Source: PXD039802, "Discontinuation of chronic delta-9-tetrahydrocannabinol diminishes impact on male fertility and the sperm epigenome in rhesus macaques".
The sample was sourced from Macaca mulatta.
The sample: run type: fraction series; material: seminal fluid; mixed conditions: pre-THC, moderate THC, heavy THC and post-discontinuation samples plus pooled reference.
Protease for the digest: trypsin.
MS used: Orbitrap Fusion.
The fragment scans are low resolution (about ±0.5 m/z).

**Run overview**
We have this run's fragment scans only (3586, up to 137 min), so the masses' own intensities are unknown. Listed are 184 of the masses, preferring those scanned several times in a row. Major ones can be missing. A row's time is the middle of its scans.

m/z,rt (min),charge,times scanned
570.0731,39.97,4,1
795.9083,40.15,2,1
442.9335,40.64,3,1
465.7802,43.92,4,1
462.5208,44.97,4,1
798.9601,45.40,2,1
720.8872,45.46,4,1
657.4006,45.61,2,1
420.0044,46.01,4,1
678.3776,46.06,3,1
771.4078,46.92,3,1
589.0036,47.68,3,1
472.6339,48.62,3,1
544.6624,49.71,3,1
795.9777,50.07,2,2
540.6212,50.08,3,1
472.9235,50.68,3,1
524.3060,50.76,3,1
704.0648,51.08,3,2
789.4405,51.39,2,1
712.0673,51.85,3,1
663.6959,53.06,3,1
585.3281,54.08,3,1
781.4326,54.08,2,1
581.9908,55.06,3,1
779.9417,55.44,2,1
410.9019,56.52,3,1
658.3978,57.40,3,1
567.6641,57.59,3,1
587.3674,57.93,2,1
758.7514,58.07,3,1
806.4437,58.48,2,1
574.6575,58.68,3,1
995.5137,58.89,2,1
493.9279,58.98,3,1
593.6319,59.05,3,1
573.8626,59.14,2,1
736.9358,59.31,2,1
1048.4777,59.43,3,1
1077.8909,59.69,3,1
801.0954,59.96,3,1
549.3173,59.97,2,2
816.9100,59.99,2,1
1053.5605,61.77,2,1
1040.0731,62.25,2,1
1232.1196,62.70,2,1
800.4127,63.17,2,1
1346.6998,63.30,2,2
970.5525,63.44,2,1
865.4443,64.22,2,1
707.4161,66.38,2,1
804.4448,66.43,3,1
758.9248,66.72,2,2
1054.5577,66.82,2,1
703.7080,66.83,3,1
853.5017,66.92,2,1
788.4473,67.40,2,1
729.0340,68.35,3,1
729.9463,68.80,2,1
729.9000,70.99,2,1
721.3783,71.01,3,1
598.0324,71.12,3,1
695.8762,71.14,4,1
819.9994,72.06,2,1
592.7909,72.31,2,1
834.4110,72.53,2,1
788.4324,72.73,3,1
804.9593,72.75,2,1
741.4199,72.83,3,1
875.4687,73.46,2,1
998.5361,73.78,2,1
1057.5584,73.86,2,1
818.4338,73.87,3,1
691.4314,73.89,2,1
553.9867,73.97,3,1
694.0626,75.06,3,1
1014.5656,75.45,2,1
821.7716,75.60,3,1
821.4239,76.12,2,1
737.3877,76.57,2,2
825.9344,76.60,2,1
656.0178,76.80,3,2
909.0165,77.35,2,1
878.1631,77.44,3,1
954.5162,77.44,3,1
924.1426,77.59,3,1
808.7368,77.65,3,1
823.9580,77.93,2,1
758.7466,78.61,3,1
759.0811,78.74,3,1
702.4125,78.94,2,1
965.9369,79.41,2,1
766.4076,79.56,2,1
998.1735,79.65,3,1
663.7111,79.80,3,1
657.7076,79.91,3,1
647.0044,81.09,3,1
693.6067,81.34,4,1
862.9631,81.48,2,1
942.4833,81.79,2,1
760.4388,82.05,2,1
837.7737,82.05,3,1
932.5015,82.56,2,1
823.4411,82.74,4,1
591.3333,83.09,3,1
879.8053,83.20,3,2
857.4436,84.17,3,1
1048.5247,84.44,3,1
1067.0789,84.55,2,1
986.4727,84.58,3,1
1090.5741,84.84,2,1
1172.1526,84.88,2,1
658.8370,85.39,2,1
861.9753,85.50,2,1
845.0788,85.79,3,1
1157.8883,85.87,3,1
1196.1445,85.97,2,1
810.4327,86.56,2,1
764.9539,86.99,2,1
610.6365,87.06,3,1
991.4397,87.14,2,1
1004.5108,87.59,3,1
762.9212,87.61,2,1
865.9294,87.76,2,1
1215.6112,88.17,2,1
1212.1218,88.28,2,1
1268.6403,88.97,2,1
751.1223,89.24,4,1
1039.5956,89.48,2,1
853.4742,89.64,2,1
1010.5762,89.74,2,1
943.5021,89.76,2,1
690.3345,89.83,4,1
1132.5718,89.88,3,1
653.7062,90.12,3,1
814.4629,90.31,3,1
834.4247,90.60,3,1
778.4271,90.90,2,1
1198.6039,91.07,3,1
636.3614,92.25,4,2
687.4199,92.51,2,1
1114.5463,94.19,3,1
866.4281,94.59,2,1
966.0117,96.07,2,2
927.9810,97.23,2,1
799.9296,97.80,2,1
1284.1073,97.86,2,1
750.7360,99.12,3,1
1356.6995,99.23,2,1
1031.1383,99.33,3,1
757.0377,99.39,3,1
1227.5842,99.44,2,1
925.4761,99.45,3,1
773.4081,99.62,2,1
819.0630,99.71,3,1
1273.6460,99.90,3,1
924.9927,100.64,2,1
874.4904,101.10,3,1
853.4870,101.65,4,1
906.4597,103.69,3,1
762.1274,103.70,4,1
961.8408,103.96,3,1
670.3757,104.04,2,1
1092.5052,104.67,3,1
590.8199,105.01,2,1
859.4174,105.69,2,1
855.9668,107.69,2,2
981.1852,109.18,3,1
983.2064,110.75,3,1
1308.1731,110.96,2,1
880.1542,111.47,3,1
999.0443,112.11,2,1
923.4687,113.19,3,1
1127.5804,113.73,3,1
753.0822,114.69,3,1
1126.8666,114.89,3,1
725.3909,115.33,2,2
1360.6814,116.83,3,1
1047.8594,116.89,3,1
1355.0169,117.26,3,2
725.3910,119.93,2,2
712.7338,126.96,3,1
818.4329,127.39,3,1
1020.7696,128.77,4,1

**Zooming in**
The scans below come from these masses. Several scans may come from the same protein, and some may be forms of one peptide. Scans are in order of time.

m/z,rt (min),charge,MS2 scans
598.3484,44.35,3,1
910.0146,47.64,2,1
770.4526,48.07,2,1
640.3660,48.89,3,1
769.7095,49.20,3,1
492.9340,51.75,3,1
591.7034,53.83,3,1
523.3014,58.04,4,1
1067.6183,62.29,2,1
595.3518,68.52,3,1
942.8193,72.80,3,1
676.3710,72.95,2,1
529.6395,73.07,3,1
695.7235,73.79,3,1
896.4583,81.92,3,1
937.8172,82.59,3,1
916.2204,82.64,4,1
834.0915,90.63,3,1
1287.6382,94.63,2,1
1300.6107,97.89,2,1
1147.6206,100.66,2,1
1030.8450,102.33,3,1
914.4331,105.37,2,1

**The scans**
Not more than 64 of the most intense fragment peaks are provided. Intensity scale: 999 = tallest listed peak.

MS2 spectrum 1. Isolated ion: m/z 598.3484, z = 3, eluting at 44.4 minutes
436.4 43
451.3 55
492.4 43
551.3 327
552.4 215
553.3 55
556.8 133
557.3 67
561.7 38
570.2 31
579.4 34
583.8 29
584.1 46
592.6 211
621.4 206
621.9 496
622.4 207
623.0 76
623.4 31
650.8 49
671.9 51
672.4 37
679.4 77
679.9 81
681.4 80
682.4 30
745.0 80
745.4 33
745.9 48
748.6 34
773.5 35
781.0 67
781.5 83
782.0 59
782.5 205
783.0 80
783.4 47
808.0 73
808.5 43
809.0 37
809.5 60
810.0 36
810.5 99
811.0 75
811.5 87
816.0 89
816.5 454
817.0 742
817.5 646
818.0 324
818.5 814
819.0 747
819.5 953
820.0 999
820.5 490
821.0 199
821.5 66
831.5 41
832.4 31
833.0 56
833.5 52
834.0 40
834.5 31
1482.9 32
Assignments: y1 +K(tmtpro) 451.3 | y3 +ET 681.4 | y4 +E 810.5 | y6^2 +DK(tmtpro) 679.4 | b1 +(tmtpro)-M 436.4 | b2 +D 551.3 | b3^2 +K(tmtpro) 492.4 | b4^2 +E 556.8 | b5^2 +E 621.4 | b6^2 +T 671.9 | precursor-18^3 592.6 | y3+i 682.4
Shortlist:
* (tmtpro)-MDK(tmtpro)EETK(tmtpro) (90%)
Protein: Calumenin (CALU, F6ZZ73)

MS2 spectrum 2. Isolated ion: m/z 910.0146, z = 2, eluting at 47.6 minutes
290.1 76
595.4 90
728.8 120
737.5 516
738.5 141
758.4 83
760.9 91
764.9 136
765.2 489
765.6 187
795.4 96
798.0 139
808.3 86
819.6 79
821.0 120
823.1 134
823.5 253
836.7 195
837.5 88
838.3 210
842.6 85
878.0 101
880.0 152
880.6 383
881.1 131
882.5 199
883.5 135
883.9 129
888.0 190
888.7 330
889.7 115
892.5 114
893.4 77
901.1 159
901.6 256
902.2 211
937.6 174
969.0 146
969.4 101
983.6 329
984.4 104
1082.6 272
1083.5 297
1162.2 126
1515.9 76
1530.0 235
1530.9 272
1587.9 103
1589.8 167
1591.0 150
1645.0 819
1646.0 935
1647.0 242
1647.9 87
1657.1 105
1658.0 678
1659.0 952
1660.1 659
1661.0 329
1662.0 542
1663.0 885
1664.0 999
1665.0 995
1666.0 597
Assignments: y2 +DR 290.1 | y6 795.4 | y7 +S 882.5 | y8 +T 983.6 | y9 +V 1082.6 | b1 +(tmtpro)-K(tmtpro) 737.5 | b2 +V 836.7 | b3 +T 937.6 | b8 1530.0 | b8^2 765.6 | b9 +D 1645.0 | b9^2 823.1 | b2-17 819.6 | precursor-18^2 901.1 | b1+i 738.5 | y7+i 883.5 | y8+i 984.4 | b8+i 1530.9 | b9+i 1646.0
Shortlist:
* (tmtpro)-K(tmtpro)VTSTFQEDR (99%)
Protein: Group XIIA secretory phospholipase A2 (CFI, F7HTT9)

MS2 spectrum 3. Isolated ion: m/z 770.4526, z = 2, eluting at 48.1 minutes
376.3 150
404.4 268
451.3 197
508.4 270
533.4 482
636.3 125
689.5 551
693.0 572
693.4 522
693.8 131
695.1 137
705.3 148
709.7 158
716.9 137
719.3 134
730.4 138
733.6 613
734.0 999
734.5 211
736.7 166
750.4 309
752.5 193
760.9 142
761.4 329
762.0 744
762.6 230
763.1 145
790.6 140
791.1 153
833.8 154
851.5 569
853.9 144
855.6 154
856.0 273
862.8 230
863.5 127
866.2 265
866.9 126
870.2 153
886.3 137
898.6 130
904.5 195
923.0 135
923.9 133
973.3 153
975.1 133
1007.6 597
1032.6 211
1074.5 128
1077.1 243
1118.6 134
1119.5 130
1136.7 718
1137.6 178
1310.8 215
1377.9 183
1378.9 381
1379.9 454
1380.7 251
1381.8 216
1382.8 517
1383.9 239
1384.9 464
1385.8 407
Assignments: y1 +K(tmtpro) 451.3 | y2 +G 508.4 | y3 +Q 636.3 | y4 +N 750.4 | y5 +T 851.5 | y7 +GV 1007.6 | y8 +E 1136.7 | b1 +(tmtpro)-V 404.4 | b2 +E 533.4 | b4 +GV 689.5 | b5 +T 790.6 | b6 +N 904.5 | b7 +Q 1032.6 | a1 376.3 | precursor-18^2 761.4 | y8+i 1137.6
Shortlist:
* (tmtpro)-VEGVTNQGK(tmtpro) (99%)
Protein: Ribosome-binding protein 1 (RRBP1, F6TEB4)

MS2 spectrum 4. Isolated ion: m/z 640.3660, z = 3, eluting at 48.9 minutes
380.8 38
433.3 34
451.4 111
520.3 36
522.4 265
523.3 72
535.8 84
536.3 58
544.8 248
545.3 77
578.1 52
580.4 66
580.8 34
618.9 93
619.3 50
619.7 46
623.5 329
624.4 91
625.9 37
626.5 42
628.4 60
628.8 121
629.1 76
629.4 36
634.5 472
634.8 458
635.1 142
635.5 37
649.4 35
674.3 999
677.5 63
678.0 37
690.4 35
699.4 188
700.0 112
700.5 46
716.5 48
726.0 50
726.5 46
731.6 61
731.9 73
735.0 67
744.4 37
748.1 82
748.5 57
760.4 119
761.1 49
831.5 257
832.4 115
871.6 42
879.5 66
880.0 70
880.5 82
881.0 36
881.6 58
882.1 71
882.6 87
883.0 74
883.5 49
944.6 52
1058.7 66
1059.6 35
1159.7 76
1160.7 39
Assignments: y1 +K(tmtpro) 451.4 | y2 +A 522.4 | y3 +T 623.5 | y4 +H 760.4 | y7^2 +INT 544.8 | b2 +(tmtpro)-QS 520.3 | b4 +PV 716.5 | b5 +D 831.5 | b6 +I 944.6 | b7 +N 1058.7 | b8 +T 1159.7 | b8^2 580.4 | y7-18^2 535.8 | b10^2 or b4-17 699.4 | precursor-18^3 634.5 | y2+i 523.3 | y3+i 624.4 | b5+i 832.4 | b7+i 1059.6 | b8+i 1160.7
Shortlist:
* (tmtpro)-QSPVDINTHTAK(tmtpro) (99%)
Protein: Carbonic anhydrase (CA2, F6TQ14)

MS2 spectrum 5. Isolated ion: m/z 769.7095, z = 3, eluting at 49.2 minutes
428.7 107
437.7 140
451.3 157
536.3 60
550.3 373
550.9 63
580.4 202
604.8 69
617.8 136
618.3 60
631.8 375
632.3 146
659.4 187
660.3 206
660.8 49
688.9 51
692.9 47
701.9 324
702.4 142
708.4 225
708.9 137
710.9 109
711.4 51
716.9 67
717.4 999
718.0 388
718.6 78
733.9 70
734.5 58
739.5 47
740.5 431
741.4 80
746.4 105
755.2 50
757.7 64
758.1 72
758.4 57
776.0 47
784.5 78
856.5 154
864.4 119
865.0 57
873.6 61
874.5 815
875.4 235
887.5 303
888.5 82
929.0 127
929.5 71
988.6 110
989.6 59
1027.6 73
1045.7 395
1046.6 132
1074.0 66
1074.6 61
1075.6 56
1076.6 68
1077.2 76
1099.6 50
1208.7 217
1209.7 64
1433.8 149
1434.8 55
Assignments: y1 +K(tmtpro) 451.3 | y2 +E 580.4 | y3 +C(cam) 740.5 | y4 +F 887.5 | y5 +T 988.6 | y6 +G 1045.7 | y7 +Y 1208.7 | y7^2 604.8 | y9 +PQ 1433.8 | y9^2 717.4 | b3 +(tmtpro)-C(cam)GH 659.4 | b4 +S 746.4 | b5 +Q 874.5 | b5^2 437.7 | b7 +PQ 1099.6 | b7^2 550.3 | b8^2 +Y 631.8 | b10^2 +GT 710.9 | b11^2 +F 784.5 | b12^2 +C(cam) 864.4 | b13^2 +E 929.0 | y6-18 1027.6 | y9-18^2 708.4 | b5-18 856.5 | b10-18^2 701.9 | y3+i 741.4 | b5+i 875.4 | y4+i 888.5 | y5+i 989.6 | y6+i 1046.6 | y7+i 1209.7 | y9+i 1434.8
Shortlist:
* (tmtpro)-C(cam)GHSQPQYGTFC(cam)EK(tmtpro) (99%)
Protein: N-sulfoglucosamine sulfohydrolase (SGSH, F7HHZ9)

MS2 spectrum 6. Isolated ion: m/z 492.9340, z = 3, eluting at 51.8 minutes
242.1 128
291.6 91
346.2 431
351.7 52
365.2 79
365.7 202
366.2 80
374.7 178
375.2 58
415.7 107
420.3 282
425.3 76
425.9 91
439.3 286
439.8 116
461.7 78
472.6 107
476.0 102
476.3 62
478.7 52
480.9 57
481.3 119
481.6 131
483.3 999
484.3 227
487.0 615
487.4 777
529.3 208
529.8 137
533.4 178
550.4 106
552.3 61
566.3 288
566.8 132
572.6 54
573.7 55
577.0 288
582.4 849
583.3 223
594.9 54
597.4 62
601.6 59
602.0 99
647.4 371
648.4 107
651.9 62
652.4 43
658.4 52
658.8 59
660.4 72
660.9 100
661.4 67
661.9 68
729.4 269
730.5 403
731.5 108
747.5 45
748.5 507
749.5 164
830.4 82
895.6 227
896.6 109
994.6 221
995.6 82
Assignments: y3 +GNR 346.2 | y4 +H 483.3 | y5 +V 582.4 | y5^2 291.6 | y6 +F 729.4 | y6^2 365.2 | y7 +T 830.4 | y7^2 415.7 | y9^2 +IN 529.3 | b1 +(tmtpro)-D 420.3 | b2 +I 533.4 | b3 +N 647.4 | b4 +T 748.5 | b5 +F 895.6 | b6 +V 994.6 | b7^2 +H 566.3 | b8^2 +G 594.9 | b9^2 +N 651.9 | b4-18 730.5 | b5-18^2 439.3 | precursor-18^3 487.0 | y4+i 484.3 | y5+i 583.3 | b3+i 648.4 | b4-18+i 731.5 | b4+i 749.5 | b5+i 896.6 | b6+i 995.6
Shortlist:
* (tmtpro)-DINTFVHGNR (99%)
Protein: Angiogenin (ANG, Q8WN63)

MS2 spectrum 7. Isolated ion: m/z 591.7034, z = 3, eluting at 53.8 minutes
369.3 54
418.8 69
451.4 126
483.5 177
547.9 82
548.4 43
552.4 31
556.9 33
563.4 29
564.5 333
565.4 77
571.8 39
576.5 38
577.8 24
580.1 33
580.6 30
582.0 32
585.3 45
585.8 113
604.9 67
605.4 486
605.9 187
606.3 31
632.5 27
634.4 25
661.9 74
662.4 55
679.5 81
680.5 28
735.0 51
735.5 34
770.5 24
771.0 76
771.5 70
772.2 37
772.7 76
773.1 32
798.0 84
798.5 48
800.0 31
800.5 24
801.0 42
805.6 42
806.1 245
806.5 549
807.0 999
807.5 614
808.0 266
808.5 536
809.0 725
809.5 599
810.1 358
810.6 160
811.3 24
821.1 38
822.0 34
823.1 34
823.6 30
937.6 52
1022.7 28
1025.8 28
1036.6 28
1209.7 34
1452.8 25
Assignments: y1 +K(tmtpro) 451.4 | y2 +L 564.5 | y3 +D 679.5 | y5 +EE 937.6 | y6 +V 1036.6 | b1^2 +(tmtpro)-K(tmtpro) 369.3 | b2^2 +V 418.8 | b3^2 +E 483.5 | b4^2 +E 547.9 | b5 +D 1209.7 | b5^2 605.4 | b6^2 +L 661.9 | precursor-18^3 585.8 | y2+i 565.4 | y3+i 680.5
Shortlist:
* (tmtpro)-K(tmtpro)VEEDLK(tmtpro) (99%)
Protein: STI1 domain-containing protein (EGK_03075, G7N3X8)

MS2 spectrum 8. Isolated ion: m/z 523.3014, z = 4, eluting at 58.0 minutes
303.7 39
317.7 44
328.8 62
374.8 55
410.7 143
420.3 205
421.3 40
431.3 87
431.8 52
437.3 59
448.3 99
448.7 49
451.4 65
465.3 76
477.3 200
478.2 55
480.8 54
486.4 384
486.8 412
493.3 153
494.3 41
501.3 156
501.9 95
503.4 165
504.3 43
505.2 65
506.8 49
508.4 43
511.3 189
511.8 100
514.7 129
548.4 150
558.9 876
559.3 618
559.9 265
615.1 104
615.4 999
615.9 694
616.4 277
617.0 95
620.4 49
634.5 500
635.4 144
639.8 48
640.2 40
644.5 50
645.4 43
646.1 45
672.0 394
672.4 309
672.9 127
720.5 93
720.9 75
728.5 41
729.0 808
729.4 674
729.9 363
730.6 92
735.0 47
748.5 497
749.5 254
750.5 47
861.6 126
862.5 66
Assignments: y5^2 501.3 | y6^2 +D 558.9 | y7^2 +L 615.4 | y7^3 410.7 | y8^2 +L 672.0 | y9^2 +N 729.0 | y9^3 486.4 | b1 +(tmtpro)-D 420.3 | b3 +TI 634.5 | b4 +N 748.5 | b5 +L 861.6 | b2-18 503.4 | a2 493.3 | b1+i 421.3 | b2-18+i 504.3 | b3+i 635.4 | b4+i 749.5 | b5+i 862.5
Shortlist:
* (tmtpro)-DTINLLDQHEK(tmtpro)R (99%)
Protein: Golgi membrane protein 1 (GOLM1, F7FX41)

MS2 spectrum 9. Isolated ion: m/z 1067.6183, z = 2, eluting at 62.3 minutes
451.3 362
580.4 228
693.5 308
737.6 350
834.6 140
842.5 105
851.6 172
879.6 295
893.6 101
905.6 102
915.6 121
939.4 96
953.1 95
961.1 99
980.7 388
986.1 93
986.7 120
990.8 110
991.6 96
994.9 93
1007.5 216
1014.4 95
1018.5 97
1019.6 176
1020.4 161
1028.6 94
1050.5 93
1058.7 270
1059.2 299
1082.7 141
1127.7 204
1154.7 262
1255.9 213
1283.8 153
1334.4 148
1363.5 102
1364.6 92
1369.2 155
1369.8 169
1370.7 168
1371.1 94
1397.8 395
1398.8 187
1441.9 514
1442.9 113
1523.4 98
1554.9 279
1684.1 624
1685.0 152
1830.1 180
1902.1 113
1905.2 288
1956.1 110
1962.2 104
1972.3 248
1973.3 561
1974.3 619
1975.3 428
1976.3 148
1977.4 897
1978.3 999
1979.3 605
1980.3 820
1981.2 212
Assignments: y1 +K(tmtpro) 451.3 | y2 +E 580.4 | y3 +L 693.5 | y5 +GE 879.6 | y7 +FQ 1154.7 | y8 +E 1283.8 | y9 +N 1397.8 | b1 +(tmtpro)-K(tmtpro) 737.6 | b2 +N 851.6 | b3 +E 980.7 | b4 +F 1127.7 | b5 +Q 1255.9 | b7 +GE 1441.9 | b8 +L 1554.9 | b9 +E 1684.1 | b2-17 834.6 | precursor-18^2 1058.7 | y9+i 1398.8 | b7+i 1442.9 | b9+i 1685.0
Shortlist:
* (tmtpro)-K(tmtpro)NEFQGELEK(tmtpro) (99%)
Protein: Golgi membrane protein 1 (GOLM1, F7FX41)

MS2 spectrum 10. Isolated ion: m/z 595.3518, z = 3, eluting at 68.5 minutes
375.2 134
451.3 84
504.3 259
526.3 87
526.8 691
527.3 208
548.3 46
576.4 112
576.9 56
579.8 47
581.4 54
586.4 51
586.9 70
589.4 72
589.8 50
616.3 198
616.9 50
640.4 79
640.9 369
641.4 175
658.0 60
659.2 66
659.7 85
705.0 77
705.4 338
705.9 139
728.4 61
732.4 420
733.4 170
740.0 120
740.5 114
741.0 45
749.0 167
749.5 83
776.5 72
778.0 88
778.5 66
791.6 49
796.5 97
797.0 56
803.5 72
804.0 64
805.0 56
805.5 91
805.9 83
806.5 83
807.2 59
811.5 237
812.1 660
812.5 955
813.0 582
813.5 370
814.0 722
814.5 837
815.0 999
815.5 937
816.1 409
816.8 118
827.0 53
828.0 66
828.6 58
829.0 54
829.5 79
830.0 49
Assignments: y3 +SIR 375.2 | y4 +E 504.3 | y6 +VE 732.4 | y8^2 +K(tmtpro)D 640.4 | b4^2 526.8 | b5^2 +V 576.4 | b6^2 +E 641.4 | b7^2 +E 705.4 | b8^2 +S 749.0 | b9^2 +I 805.5 | b8-18^2 740.0 | b9-18^2 796.5 | y6+i 733.4
Shortlist:
* (tmtpro)-SLK(tmtpro)DVEESIR (99%)
Protein: Glucosidase 2 subunit beta (EGK_10129, G7NL79)

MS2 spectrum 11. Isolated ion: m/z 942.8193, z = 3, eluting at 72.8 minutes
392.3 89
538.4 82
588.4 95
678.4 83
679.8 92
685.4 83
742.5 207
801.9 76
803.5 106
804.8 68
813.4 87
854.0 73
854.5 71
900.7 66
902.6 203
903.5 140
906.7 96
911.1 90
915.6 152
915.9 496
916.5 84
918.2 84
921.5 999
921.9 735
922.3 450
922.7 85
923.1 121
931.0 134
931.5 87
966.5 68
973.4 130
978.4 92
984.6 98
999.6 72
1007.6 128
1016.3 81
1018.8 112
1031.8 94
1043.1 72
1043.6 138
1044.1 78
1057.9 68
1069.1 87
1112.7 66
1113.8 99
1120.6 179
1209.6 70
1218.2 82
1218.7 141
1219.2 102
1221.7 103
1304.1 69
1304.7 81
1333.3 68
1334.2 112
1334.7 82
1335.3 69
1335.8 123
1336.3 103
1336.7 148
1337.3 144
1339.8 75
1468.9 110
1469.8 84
Assignments: y2 +SK(tmtpro) 538.4 | y3 +M(ox) 685.4 | y4 +G 742.5 | y5 +A 813.4 | y6 +C(cam) 973.4 | y7 +F 1120.6 | y8 +T 1221.7 | y9^2 +H 679.8 | y19^2 1218.2 | b1 +(tmtpro)-S 392.3 | b3 +PV 588.4 | b6 +GEQ 902.6 | b7 +P 999.6 | b8 +I 1112.7 | b10 +LN 1339.8 | b11 +E 1468.9 | b12^2 +H 803.5 | b13^2 +T 854.0 | b15^2 +FC(cam) 1007.6 | b16^2 +A 1043.1 | b6+i 903.5 | b11+i 1469.8
Shortlist:
* (tmtpro)-SPVGEQPILNEHTFC(cam)AGM(ox)SK(tmtpro) (99%)
Protein: Peptidase S1 domain-containing protein (EGK_12957, G7NQN4)

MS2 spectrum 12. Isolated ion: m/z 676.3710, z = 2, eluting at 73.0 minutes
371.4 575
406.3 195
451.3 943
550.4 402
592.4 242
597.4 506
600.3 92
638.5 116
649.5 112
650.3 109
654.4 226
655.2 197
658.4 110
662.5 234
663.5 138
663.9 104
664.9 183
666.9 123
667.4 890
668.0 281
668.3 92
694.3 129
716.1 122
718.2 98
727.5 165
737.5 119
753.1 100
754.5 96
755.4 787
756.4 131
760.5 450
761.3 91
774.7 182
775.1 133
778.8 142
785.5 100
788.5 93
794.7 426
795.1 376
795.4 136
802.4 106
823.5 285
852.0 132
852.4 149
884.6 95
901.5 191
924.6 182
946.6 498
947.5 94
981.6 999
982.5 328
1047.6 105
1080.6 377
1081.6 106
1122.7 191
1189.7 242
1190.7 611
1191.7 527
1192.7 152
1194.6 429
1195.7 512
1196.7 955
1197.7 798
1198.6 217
Assignments: y3 +VPR 371.4 | y5 +PE 597.4 | y6 +Y 760.5 | y7 +W 946.6 | b1 +(tmtpro)-T 406.3 | b2 +W 592.4 | b3 +Y 755.4 | b4 +P 852.4 | b5 +E 981.6 | b6 +V 1080.6 | b3-18 737.5 | a3 727.5 | precursor-18^2 667.4 | b3+i 756.4 | y6+i 761.3 | y7+i 947.5 | b5+i 982.5 | b6+i 1081.6
Shortlist:
* (tmtpro)-TWYPEVPR (99%)
Protein: Complement component 4 binding protein alpha (C4BPA, A0A1D5Q9A4)

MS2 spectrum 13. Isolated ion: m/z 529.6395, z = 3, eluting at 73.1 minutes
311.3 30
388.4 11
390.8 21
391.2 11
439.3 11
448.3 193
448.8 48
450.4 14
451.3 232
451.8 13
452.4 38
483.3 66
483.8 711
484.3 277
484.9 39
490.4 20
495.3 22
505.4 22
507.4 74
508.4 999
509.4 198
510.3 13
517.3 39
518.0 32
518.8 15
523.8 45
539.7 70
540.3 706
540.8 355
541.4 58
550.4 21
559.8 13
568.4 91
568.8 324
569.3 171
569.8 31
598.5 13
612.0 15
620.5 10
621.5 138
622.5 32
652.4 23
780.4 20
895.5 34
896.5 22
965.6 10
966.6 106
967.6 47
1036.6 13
Assignments: y1 +K(tmtpro) 451.3 | y2 +G 508.4 | y3 +L 621.5 | y3^2 311.3 | b2 +(tmtpro)-AE 505.4 | b3 +F 652.4 | b4 +Q 780.4 | b4^2 390.8 | b5 +D 895.5 | b5^2 448.3 | b6 +A 966.6 | b6^2 483.8 | b7^2 +L 540.3 | b8^2 +G 568.8 | precursor-18^3 523.8 | y2+i 509.4 | y3+i 622.5 | b5+i 896.5 | b6+i 967.6
Shortlist:
* (tmtpro)-AEFQDALGK(tmtpro) (99%)
Protein: Uncharacterized protein (LOC721200, A0A1D5Q2R8)

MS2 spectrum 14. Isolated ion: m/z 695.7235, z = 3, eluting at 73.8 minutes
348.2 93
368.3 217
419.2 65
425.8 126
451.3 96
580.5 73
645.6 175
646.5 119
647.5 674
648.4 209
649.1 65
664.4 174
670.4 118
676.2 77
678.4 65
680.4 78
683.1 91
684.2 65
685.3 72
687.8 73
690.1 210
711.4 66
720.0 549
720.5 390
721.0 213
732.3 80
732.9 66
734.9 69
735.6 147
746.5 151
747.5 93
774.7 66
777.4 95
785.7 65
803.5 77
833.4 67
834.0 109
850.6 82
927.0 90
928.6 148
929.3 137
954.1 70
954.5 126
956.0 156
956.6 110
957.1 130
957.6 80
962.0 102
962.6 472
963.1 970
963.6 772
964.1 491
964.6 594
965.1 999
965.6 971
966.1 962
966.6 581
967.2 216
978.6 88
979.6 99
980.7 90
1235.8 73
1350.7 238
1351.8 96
Assignments: y3 +QK(tmtpro)R 735.6 | y3^2 368.3 | y4 +D 850.6 | y4^2 425.8 | y5 +E 979.6 | y8^2 +FNV 670.4 | y9^2 +V 720.0 | y10^2 +D 777.4 | y11^2 +I 834.0 | b1 +(tmtpro)-N 419.2 | b3 +ID 647.5 | b4 +V 746.5 | b8 1235.8 | b9 +D 1350.7 | b9^2 676.2 | b11^2 +QK(tmtpro) 956.0 | y5-17 962.6 | precursor-18^3 690.1 | b3+i 648.4 | b4+i 747.5 | b9+i 1351.8
Shortlist:
* (tmtpro)-NIDVFNVEDQK(tmtpro)R (99%)
Protein: Golgi membrane protein 1 (GOLM1, F7FX41)

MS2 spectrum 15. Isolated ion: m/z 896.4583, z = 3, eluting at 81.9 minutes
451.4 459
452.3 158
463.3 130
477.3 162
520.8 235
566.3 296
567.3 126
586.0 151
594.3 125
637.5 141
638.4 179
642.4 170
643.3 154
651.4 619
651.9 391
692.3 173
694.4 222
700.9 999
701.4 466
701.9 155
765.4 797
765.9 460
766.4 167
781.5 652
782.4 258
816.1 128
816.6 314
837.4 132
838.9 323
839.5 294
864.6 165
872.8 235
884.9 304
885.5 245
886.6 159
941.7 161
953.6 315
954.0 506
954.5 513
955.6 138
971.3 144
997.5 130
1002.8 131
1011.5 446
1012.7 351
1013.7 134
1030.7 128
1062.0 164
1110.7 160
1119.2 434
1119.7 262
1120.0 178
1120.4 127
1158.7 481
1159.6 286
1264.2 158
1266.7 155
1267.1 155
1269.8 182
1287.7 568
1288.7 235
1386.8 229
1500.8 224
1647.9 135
Assignments: y1 +K(tmtpro) 451.4 | y2 +D 566.3 | y4 +SQ 781.5 | y6 +DD 1011.5 | y7 +F 1158.7 | y8 +E 1287.7 | y9 +V 1386.8 | y10 +N 1500.8 | y11 +F 1647.9 | b5 816.6 | b6 +H 953.6 | b6^2 477.3 | b7^2 +S 520.8 | b8^2 +F 594.3 | b9^2 +N 651.4 | b10^2 +V 700.9 | b11^2 +E 765.4 | b12^2 +F 838.9 | b14^2 +DD 954.0 | b15^2 +S 997.5 | b17^2 +QD 1119.2 | b9-18^2 642.4 | y1+i 452.3 | y2+i 567.3 | y4+i 782.4 | y6+i 1012.7 | y7+i 1159.6 | y8+i 1288.7
Shortlist:
* (tmtpro)-ILNNGHSFNVEFDDSQDK(tmtpro) (99%)
Protein: Carbonic anhydrase (CA2, F6TQ14)

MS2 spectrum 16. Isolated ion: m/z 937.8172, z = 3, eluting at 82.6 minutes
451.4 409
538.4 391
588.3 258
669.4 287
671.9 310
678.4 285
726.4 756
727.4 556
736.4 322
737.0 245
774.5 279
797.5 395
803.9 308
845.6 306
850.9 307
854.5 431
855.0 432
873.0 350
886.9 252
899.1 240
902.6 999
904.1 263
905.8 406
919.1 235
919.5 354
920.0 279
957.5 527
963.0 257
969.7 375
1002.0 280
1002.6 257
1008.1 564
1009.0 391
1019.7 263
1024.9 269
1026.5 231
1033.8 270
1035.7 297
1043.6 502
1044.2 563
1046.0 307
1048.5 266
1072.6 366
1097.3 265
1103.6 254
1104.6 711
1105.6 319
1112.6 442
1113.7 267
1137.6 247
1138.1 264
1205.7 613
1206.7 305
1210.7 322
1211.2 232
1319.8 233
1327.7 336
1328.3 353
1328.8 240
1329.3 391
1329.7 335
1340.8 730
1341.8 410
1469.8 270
Against scan 11, the neutral mass is about 15.01 Da lighter. Shared peaks include scan 11's b3, b6, b12^2 and y2. Shifted by that mass, divided by the ion's charge: scan 11's y9^2 to 671.9, y19^2 to 1210.7.
Assignments: y1 +K(tmtpro) 451.4 | y2 +S 538.4 | y3 +M 669.4 | y4 +G 726.4 | y5 +A 797.5 | y6 +C(cam) 957.5 | y7 +F 1104.6 | y8 +T 1205.7 | y9^2 +H 671.9 | y10^2 +E 736.4 | y12^2 +LN(deam) 850.9 | y15^2 +QPI 1019.7 | y19^2 1210.7 | b3 +(tmtpro)-SPV 588.3 | b5 +GE 774.5 | b6 +Q 902.6 | b10 1340.8 | b11 +E 1469.8 | b12^2 +H 803.9 | b13^2 +T 854.5 | b15^2 +FC(cam) 1008.1 | b16^2 +A 1043.6 | b18^2 +GM 1137.6 | y17-18^2 1103.6 | b14-18^2 919.1 | y17^2 or b8 1112.6 | y7+i 1105.6 | y8+i 1206.7 | b10+i 1341.8
Shortlist:
* (tmtpro)-SPVGEQPILN(deam)EHTFC(cam)AGMSK(tmtpro) (90%)
Protein: Peptidase S1 domain-containing protein (EGK_12957, G7NQN4)

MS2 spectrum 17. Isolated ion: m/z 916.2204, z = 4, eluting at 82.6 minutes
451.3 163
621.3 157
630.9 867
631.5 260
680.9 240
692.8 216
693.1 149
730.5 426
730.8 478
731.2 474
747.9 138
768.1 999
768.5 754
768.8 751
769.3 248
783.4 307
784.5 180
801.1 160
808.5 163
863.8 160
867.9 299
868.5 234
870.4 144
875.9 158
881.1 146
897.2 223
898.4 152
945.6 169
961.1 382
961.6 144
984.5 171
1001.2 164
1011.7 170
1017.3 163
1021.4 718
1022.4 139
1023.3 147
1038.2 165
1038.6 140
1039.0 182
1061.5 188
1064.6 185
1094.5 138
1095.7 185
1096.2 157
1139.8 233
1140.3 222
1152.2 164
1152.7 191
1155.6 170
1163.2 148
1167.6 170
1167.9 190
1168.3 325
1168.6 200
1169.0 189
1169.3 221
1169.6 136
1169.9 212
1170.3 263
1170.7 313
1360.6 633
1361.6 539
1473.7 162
Assignments: y7 783.4 | y9 +YD 1061.5 | y12 +PSD 1360.6 | y12^2 680.9 | y13 +L 1473.7 | b5^2 621.3 | b8^2 +TK(tmtpro)D 945.6 | b9^2 +W 1038.6 | b11^3 +IL 768.5 | b21^3 1139.8 | y7+i 784.5 | y12+i 1361.6
Shortlist:
* (tmtpro)-MDK(tmtpro)EETK(tmtpro)DWILPSDYDHAEAEAR (99%)
Protein: Calumenin (CALU, F6ZZ73)

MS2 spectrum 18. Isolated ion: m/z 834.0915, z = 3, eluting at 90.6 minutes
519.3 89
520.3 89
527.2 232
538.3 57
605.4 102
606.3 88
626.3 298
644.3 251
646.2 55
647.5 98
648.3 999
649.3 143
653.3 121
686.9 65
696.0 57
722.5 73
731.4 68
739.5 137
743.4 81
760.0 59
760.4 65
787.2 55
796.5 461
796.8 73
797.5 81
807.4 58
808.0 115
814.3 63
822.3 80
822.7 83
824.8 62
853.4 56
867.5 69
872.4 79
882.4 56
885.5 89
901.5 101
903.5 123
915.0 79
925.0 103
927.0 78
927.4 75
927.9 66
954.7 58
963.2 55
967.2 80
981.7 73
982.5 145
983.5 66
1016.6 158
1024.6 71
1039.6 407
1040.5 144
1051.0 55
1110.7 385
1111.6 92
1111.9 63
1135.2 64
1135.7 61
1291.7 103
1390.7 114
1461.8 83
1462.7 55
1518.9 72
Assignments: y5 527.2 | y6 +V 626.3 | y7 +I 739.5 | y8 +G 796.5 | y9 +W 982.5 | y10 +G 1039.6 | y11 +A 1110.7 | y12^2 +V 605.4 | y18^2 927.0 | b2 +(tmtpro)-DV 519.3 | b3 +E 648.3 | b6 +PGT 903.5 | b7 +L 1016.6 | b9 +C(cam)D 1291.7 | b10 +V 1390.7 | b10^2 696.0 | b11 +A 1461.8 | b11^2 731.4 | b12 +G 1518.9 | b12^2 760.0 | b19^2 1135.2 | b6-18 885.5 | b10-18^2 686.9 | b14-18^2 872.4 | b3+i 649.3 | y9+i 983.5 | y10+i 1040.5 | y11+i 1111.6 | b11+i 1462.7
Shortlist:
* (tmtpro)-DVEPGTLC(cam)DVAGWGIVSHAGR (99%)
Protein: Complement factor D (CFD, F6YBP7)

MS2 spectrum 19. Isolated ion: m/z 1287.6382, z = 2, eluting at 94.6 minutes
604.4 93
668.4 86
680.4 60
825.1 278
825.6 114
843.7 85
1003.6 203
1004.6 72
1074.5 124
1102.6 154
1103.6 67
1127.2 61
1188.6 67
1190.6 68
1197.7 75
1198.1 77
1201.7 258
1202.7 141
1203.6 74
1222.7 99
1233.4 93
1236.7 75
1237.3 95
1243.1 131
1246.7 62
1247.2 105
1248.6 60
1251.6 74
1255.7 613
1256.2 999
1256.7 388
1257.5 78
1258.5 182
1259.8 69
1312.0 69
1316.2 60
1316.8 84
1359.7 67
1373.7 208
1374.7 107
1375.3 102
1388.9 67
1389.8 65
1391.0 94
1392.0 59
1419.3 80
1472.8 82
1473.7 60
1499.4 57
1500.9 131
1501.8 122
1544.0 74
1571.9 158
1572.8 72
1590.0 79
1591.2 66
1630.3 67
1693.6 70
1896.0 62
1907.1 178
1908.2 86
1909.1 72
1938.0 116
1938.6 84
Assignments: y3 +TQK(tmtpro) 680.4 | y4 +Y 843.7 | y5 +C(cam) 1003.6 | y6 +V 1102.6 | y7 +V 1201.7 | y8 +D 1316.8 | y10 +LA 1500.9 | y13 +YQD 1907.1 | b3 +(tmtpro)-TM(ox)D 668.4 | b6 +YQD 1074.5 | b8 +LA 1258.5 | b9 +D 1373.7 | b10 +V 1472.8 | b11 +V 1571.9 | y4-18 825.6 | y5+i 1004.6 | y6+i 1103.6 | y7+i 1202.7 | b9+i 1374.7 | b10+i 1473.7 | y10+i 1501.8 | b11+i 1572.8 | y13+i 1908.2
Shortlist:
* (tmtpro)-TM(ox)DYQDLADVVC(cam)YTQK(tmtpro) (99%)
Protein: Group XIIA secretory phospholipase A2 (CFI, F7HTT9)

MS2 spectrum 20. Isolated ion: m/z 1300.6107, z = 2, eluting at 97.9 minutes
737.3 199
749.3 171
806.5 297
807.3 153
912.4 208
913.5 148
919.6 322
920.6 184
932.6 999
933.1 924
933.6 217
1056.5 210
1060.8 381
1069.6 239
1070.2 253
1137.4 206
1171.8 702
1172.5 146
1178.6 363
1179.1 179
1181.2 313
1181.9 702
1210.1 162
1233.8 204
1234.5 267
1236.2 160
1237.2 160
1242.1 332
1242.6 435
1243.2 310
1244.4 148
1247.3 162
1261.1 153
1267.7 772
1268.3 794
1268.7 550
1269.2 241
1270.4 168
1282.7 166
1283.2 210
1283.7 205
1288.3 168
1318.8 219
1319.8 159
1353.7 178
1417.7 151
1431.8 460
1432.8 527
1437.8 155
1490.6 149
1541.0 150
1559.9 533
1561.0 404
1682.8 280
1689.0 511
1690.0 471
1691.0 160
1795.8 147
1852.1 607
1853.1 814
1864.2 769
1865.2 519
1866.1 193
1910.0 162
Assignments: y7 749.3 | y8 +Y 912.4 | y11 +LQE 1282.7 | b5 806.5 | b6 +L 919.6 | b7 +H 1056.5 | b8 +D 1171.8 | b9 +F 1318.8 | b10 +L 1431.8 | b11 +Q 1559.9 | b12 +E 1689.0 | b13 +Y 1852.1 | b5+i 807.3 | y8+i 913.5 | b6+i 920.6 | b9+i 1319.8 | b11+i 1561.0 | b12+i 1690.0 | b13+i 1853.1
Shortlist:
* (tmtpro)-AAC(cam)AQLHDFLQEYGTQGC(cam)QV (99%)
Protein: Uncharacterized protein (LOC721200, A0A1D5Q2R8)

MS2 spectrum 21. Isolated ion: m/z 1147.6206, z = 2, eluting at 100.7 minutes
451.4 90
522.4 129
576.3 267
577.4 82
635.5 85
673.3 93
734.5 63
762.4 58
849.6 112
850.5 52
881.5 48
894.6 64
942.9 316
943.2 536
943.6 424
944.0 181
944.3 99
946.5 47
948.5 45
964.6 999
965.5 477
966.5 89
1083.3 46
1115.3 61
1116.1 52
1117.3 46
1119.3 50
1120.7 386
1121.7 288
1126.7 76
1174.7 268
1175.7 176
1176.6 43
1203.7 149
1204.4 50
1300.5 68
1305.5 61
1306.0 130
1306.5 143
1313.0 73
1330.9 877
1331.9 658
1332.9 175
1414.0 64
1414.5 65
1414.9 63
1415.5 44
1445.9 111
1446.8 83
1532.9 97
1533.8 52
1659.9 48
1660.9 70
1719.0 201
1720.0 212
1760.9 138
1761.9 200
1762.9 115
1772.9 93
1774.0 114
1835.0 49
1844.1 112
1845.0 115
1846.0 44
Assignments: y1 +K(tmtpro) 451.4 | y2 +A 522.4 | y3 +I 635.5 | y5 +C(cam)V 894.6 | y7 +PE 1120.7 | y9 +PL 1330.9 | y10 +D 1445.9 | y11 +S 1532.9 | y12 +W 1719.0 | b3 +(tmtpro)-GVD 576.3 | b4 +W 762.4 | b5 +S 849.6 | b6 +D 964.6 | b8 +PL 1174.7 | b12 1659.9 | b13 +I 1772.9 | b14 +A 1844.1 | y9-18 1313.0 | b6-18 946.5 | b3+i 577.4 | b5+i 850.5 | b6+i 965.5 | y7+i 1121.7 | b8+i 1175.7 | y9+i 1331.9 | y10+i 1446.8 | y11+i 1533.8 | y12+i 1720.0 | b13+i 1774.0 | b14+i 1845.0
Shortlist:
* (tmtpro)-GVDWSDPLPEC(cam)VIAK(tmtpro) (99%)
Protein: Complement component 4 binding protein alpha (C4BPA, A0A1D5Q9A4)

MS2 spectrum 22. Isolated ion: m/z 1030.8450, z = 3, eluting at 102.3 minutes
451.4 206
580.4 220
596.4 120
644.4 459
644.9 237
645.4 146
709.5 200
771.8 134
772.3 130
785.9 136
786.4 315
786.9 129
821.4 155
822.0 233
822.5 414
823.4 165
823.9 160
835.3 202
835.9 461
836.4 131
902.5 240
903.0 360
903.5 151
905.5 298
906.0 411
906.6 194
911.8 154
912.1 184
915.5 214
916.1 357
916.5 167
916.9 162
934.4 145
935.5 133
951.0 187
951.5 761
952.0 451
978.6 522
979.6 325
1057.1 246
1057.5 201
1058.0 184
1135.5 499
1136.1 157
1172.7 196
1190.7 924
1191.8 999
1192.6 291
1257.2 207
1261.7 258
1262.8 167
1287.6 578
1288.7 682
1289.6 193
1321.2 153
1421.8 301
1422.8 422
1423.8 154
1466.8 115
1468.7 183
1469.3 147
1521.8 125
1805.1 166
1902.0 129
Assignments: y1 +K(tmtpro) 451.4 | y2 +E 580.4 | y3 +E 709.5 | y4 +L 822.5 | y6 +GV 978.6 | y8 +PD 1190.7 | y9 +A 1261.7 | y10 +C(cam) 1421.8 | y13^2 +PWV 902.5 | b4 934.4 | b7 +THD 1287.6 | b7^2 644.4 | b9^2 +PW 785.9 | b10^2 +V 835.3 | b11^2 +C(cam) 915.5 | b14^2 +APD 1057.1 | b16^2 +GV 1135.5 | b17^2 +L 1191.8 | y14-17 1902.0 | b12^2 or y14-18^2 951.0 | b6 or y8-18 1172.7 | y4+i 823.4 | y6+i 979.6 | y9+i 1262.8
Shortlist:
* (tmtpro)-WQWETHDPWVC(cam)APDGVLEEK(tmtpro) (99%)
Protein: N-sulfoglucosamine sulfohydrolase (SGSH, F7HHZ9)

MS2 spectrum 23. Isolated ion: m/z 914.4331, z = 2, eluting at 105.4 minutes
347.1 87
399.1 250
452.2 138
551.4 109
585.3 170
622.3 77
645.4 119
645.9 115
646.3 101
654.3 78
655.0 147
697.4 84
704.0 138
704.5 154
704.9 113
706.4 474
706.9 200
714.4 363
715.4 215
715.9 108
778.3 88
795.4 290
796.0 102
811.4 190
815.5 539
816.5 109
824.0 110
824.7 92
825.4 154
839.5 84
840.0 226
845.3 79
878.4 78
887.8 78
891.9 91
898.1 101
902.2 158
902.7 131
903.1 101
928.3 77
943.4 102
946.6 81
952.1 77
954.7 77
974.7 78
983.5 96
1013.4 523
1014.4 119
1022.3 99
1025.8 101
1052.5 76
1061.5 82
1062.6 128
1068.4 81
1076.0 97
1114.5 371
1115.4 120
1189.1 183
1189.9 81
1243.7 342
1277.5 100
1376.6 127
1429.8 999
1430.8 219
Assignments: y3 +C(cam)GY 399.1 | y5 +SV 585.3 | y7 +ME 845.3 | y9 +PA 1013.4 | y10 +T 1114.5 | y11 +Y 1277.5 | y12 +V 1376.6 | b1 +(tmtpro)-F 452.2 | b2 +V 551.4 | b3 +Y 714.4 | b4 +T 815.5 | b6 +PA 983.5 | b8 +ME 1243.7 | b10 +SV 1429.8 | b3+i 715.4 | b4+i 816.5 | y9+i 1014.4 | y10+i 1115.4 | b10+i 1430.8
Shortlist:
* (tmtpro)-FVYTPAMESVC(cam)GY (99%)
Protein: Metalloproteinase inhibitor 1 (TIMP1, Q95KL9)

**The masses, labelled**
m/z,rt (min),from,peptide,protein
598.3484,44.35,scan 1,(tmtpro)-MDK(tmtpro)EETK(tmtpro),CALU
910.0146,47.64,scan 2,(tmtpro)-K(tmtpro)VTSTFQEDR,CFI
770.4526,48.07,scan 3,(tmtpro)-VEGVTNQGK(tmtpro),RRBP1
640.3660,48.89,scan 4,(tmtpro)-QSPVDINTHTAK(tmtpro),CA2
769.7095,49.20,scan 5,(tmtpro)-C(cam)GHSQPQYGTFC(cam)EK(tmtpro),SGSH
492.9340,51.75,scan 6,(tmtpro)-DINTFVHGNR,ANG
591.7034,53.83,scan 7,(tmtpro)-K(tmtpro)VEEDLK(tmtpro),STI1 domain-containing protein (G7N3X8)
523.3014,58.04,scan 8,(tmtpro)-DTINLLDQHEK(tmtpro)R,GOLM1
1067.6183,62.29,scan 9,(tmtpro)-K(tmtpro)NEFQGELEK(tmtpro),GOLM1
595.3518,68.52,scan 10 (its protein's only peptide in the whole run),(tmtpro)-SLK(tmtpro)DVEESIR,Glucosidase 2 subunit beta (G7NL79) (rests on one peptide)
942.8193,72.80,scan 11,(tmtpro)-SPVGEQPILNEHTFC(cam)AGM(ox)SK(tmtpro),Peptidase S1 domain-containing protein (G7NQN4)
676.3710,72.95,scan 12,(tmtpro)-TWYPEVPR,C4BPA
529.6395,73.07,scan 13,(tmtpro)-AEFQDALGK(tmtpro),Uncharacterized protein (A0A1D5Q2R8)
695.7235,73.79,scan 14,(tmtpro)-NIDVFNVEDQK(tmtpro)R,GOLM1
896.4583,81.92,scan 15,(tmtpro)-ILNNGHSFNVEFDDSQDK(tmtpro),CA2
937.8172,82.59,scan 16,(tmtpro)-SPVGEQPILN(deam)EHTFC(cam)AGMSK(tmtpro),Peptidase S1 domain-containing protein (G7NQN4)
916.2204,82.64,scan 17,(tmtpro)-MDK(tmtpro)EETK(tmtpro)DWILPSDYDHAEAEAR,CALU
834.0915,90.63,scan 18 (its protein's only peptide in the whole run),(tmtpro)-DVEPGTLC(cam)DVAGWGIVSHAGR,CFD (rests on one peptide)
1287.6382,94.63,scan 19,(tmtpro)-TM(ox)DYQDLADVVC(cam)YTQK(tmtpro),CFI
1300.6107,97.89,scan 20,(tmtpro)-AAC(cam)AQLHDFLQEYGTQGC(cam)QV,Uncharacterized protein (A0A1D5Q2R8)
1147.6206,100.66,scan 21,(tmtpro)-GVDWSDPLPEC(cam)VIAK(tmtpro),C4BPA
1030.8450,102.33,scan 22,(tmtpro)-WQWETHDPWVC(cam)APDGVLEEK(tmtpro),SGSH
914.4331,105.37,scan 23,(tmtpro)-FVYTPAMESVC(cam)GY,TIMP1

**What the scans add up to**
- Scans 1 and 17: 2 peptides of Calumenin (CALU, F6ZZ73). These scans cover residues 257-279 of its 323 residues.
- Scans 2 and 19: 2 peptides of Group XIIA secretory phospholipase A2 (CFI, F7HTT9). These scans cover residues 19-28 and 202-217 of its 630 residues.
- Scans 4 and 15: 2 peptides of Carbonic anhydrase (CA2, F6TQ14). These scans cover residues 28-39 and 59-76 of its 260 residues.
- Scans 5 and 22: 2 peptides of N-sulfoglucosamine sulfohydrolase (SGSH, F7HHZ9). These scans cover residues 183-196 and 471-490 of its 502 residues.
- Scans 8, 9 and 14: 3 peptides of Golgi membrane protein 1 (GOLM1, F7FX41). These scans cover residues 67-76 and 377-400 of its 404 residues.
- Scans 12 and 21: 2 peptides of Complement component 4 binding protein alpha (C4BPA, A0A1D5Q9A4). These scans cover residues 162-176 and 539-546 of its 631 residues.
- Scans 13 and 20: 2 peptides of Uncharacterized protein (LOC721200, A0A1D5Q2R8). These scans cover residues 316-324 and 1724-1743 of its 1743 residues.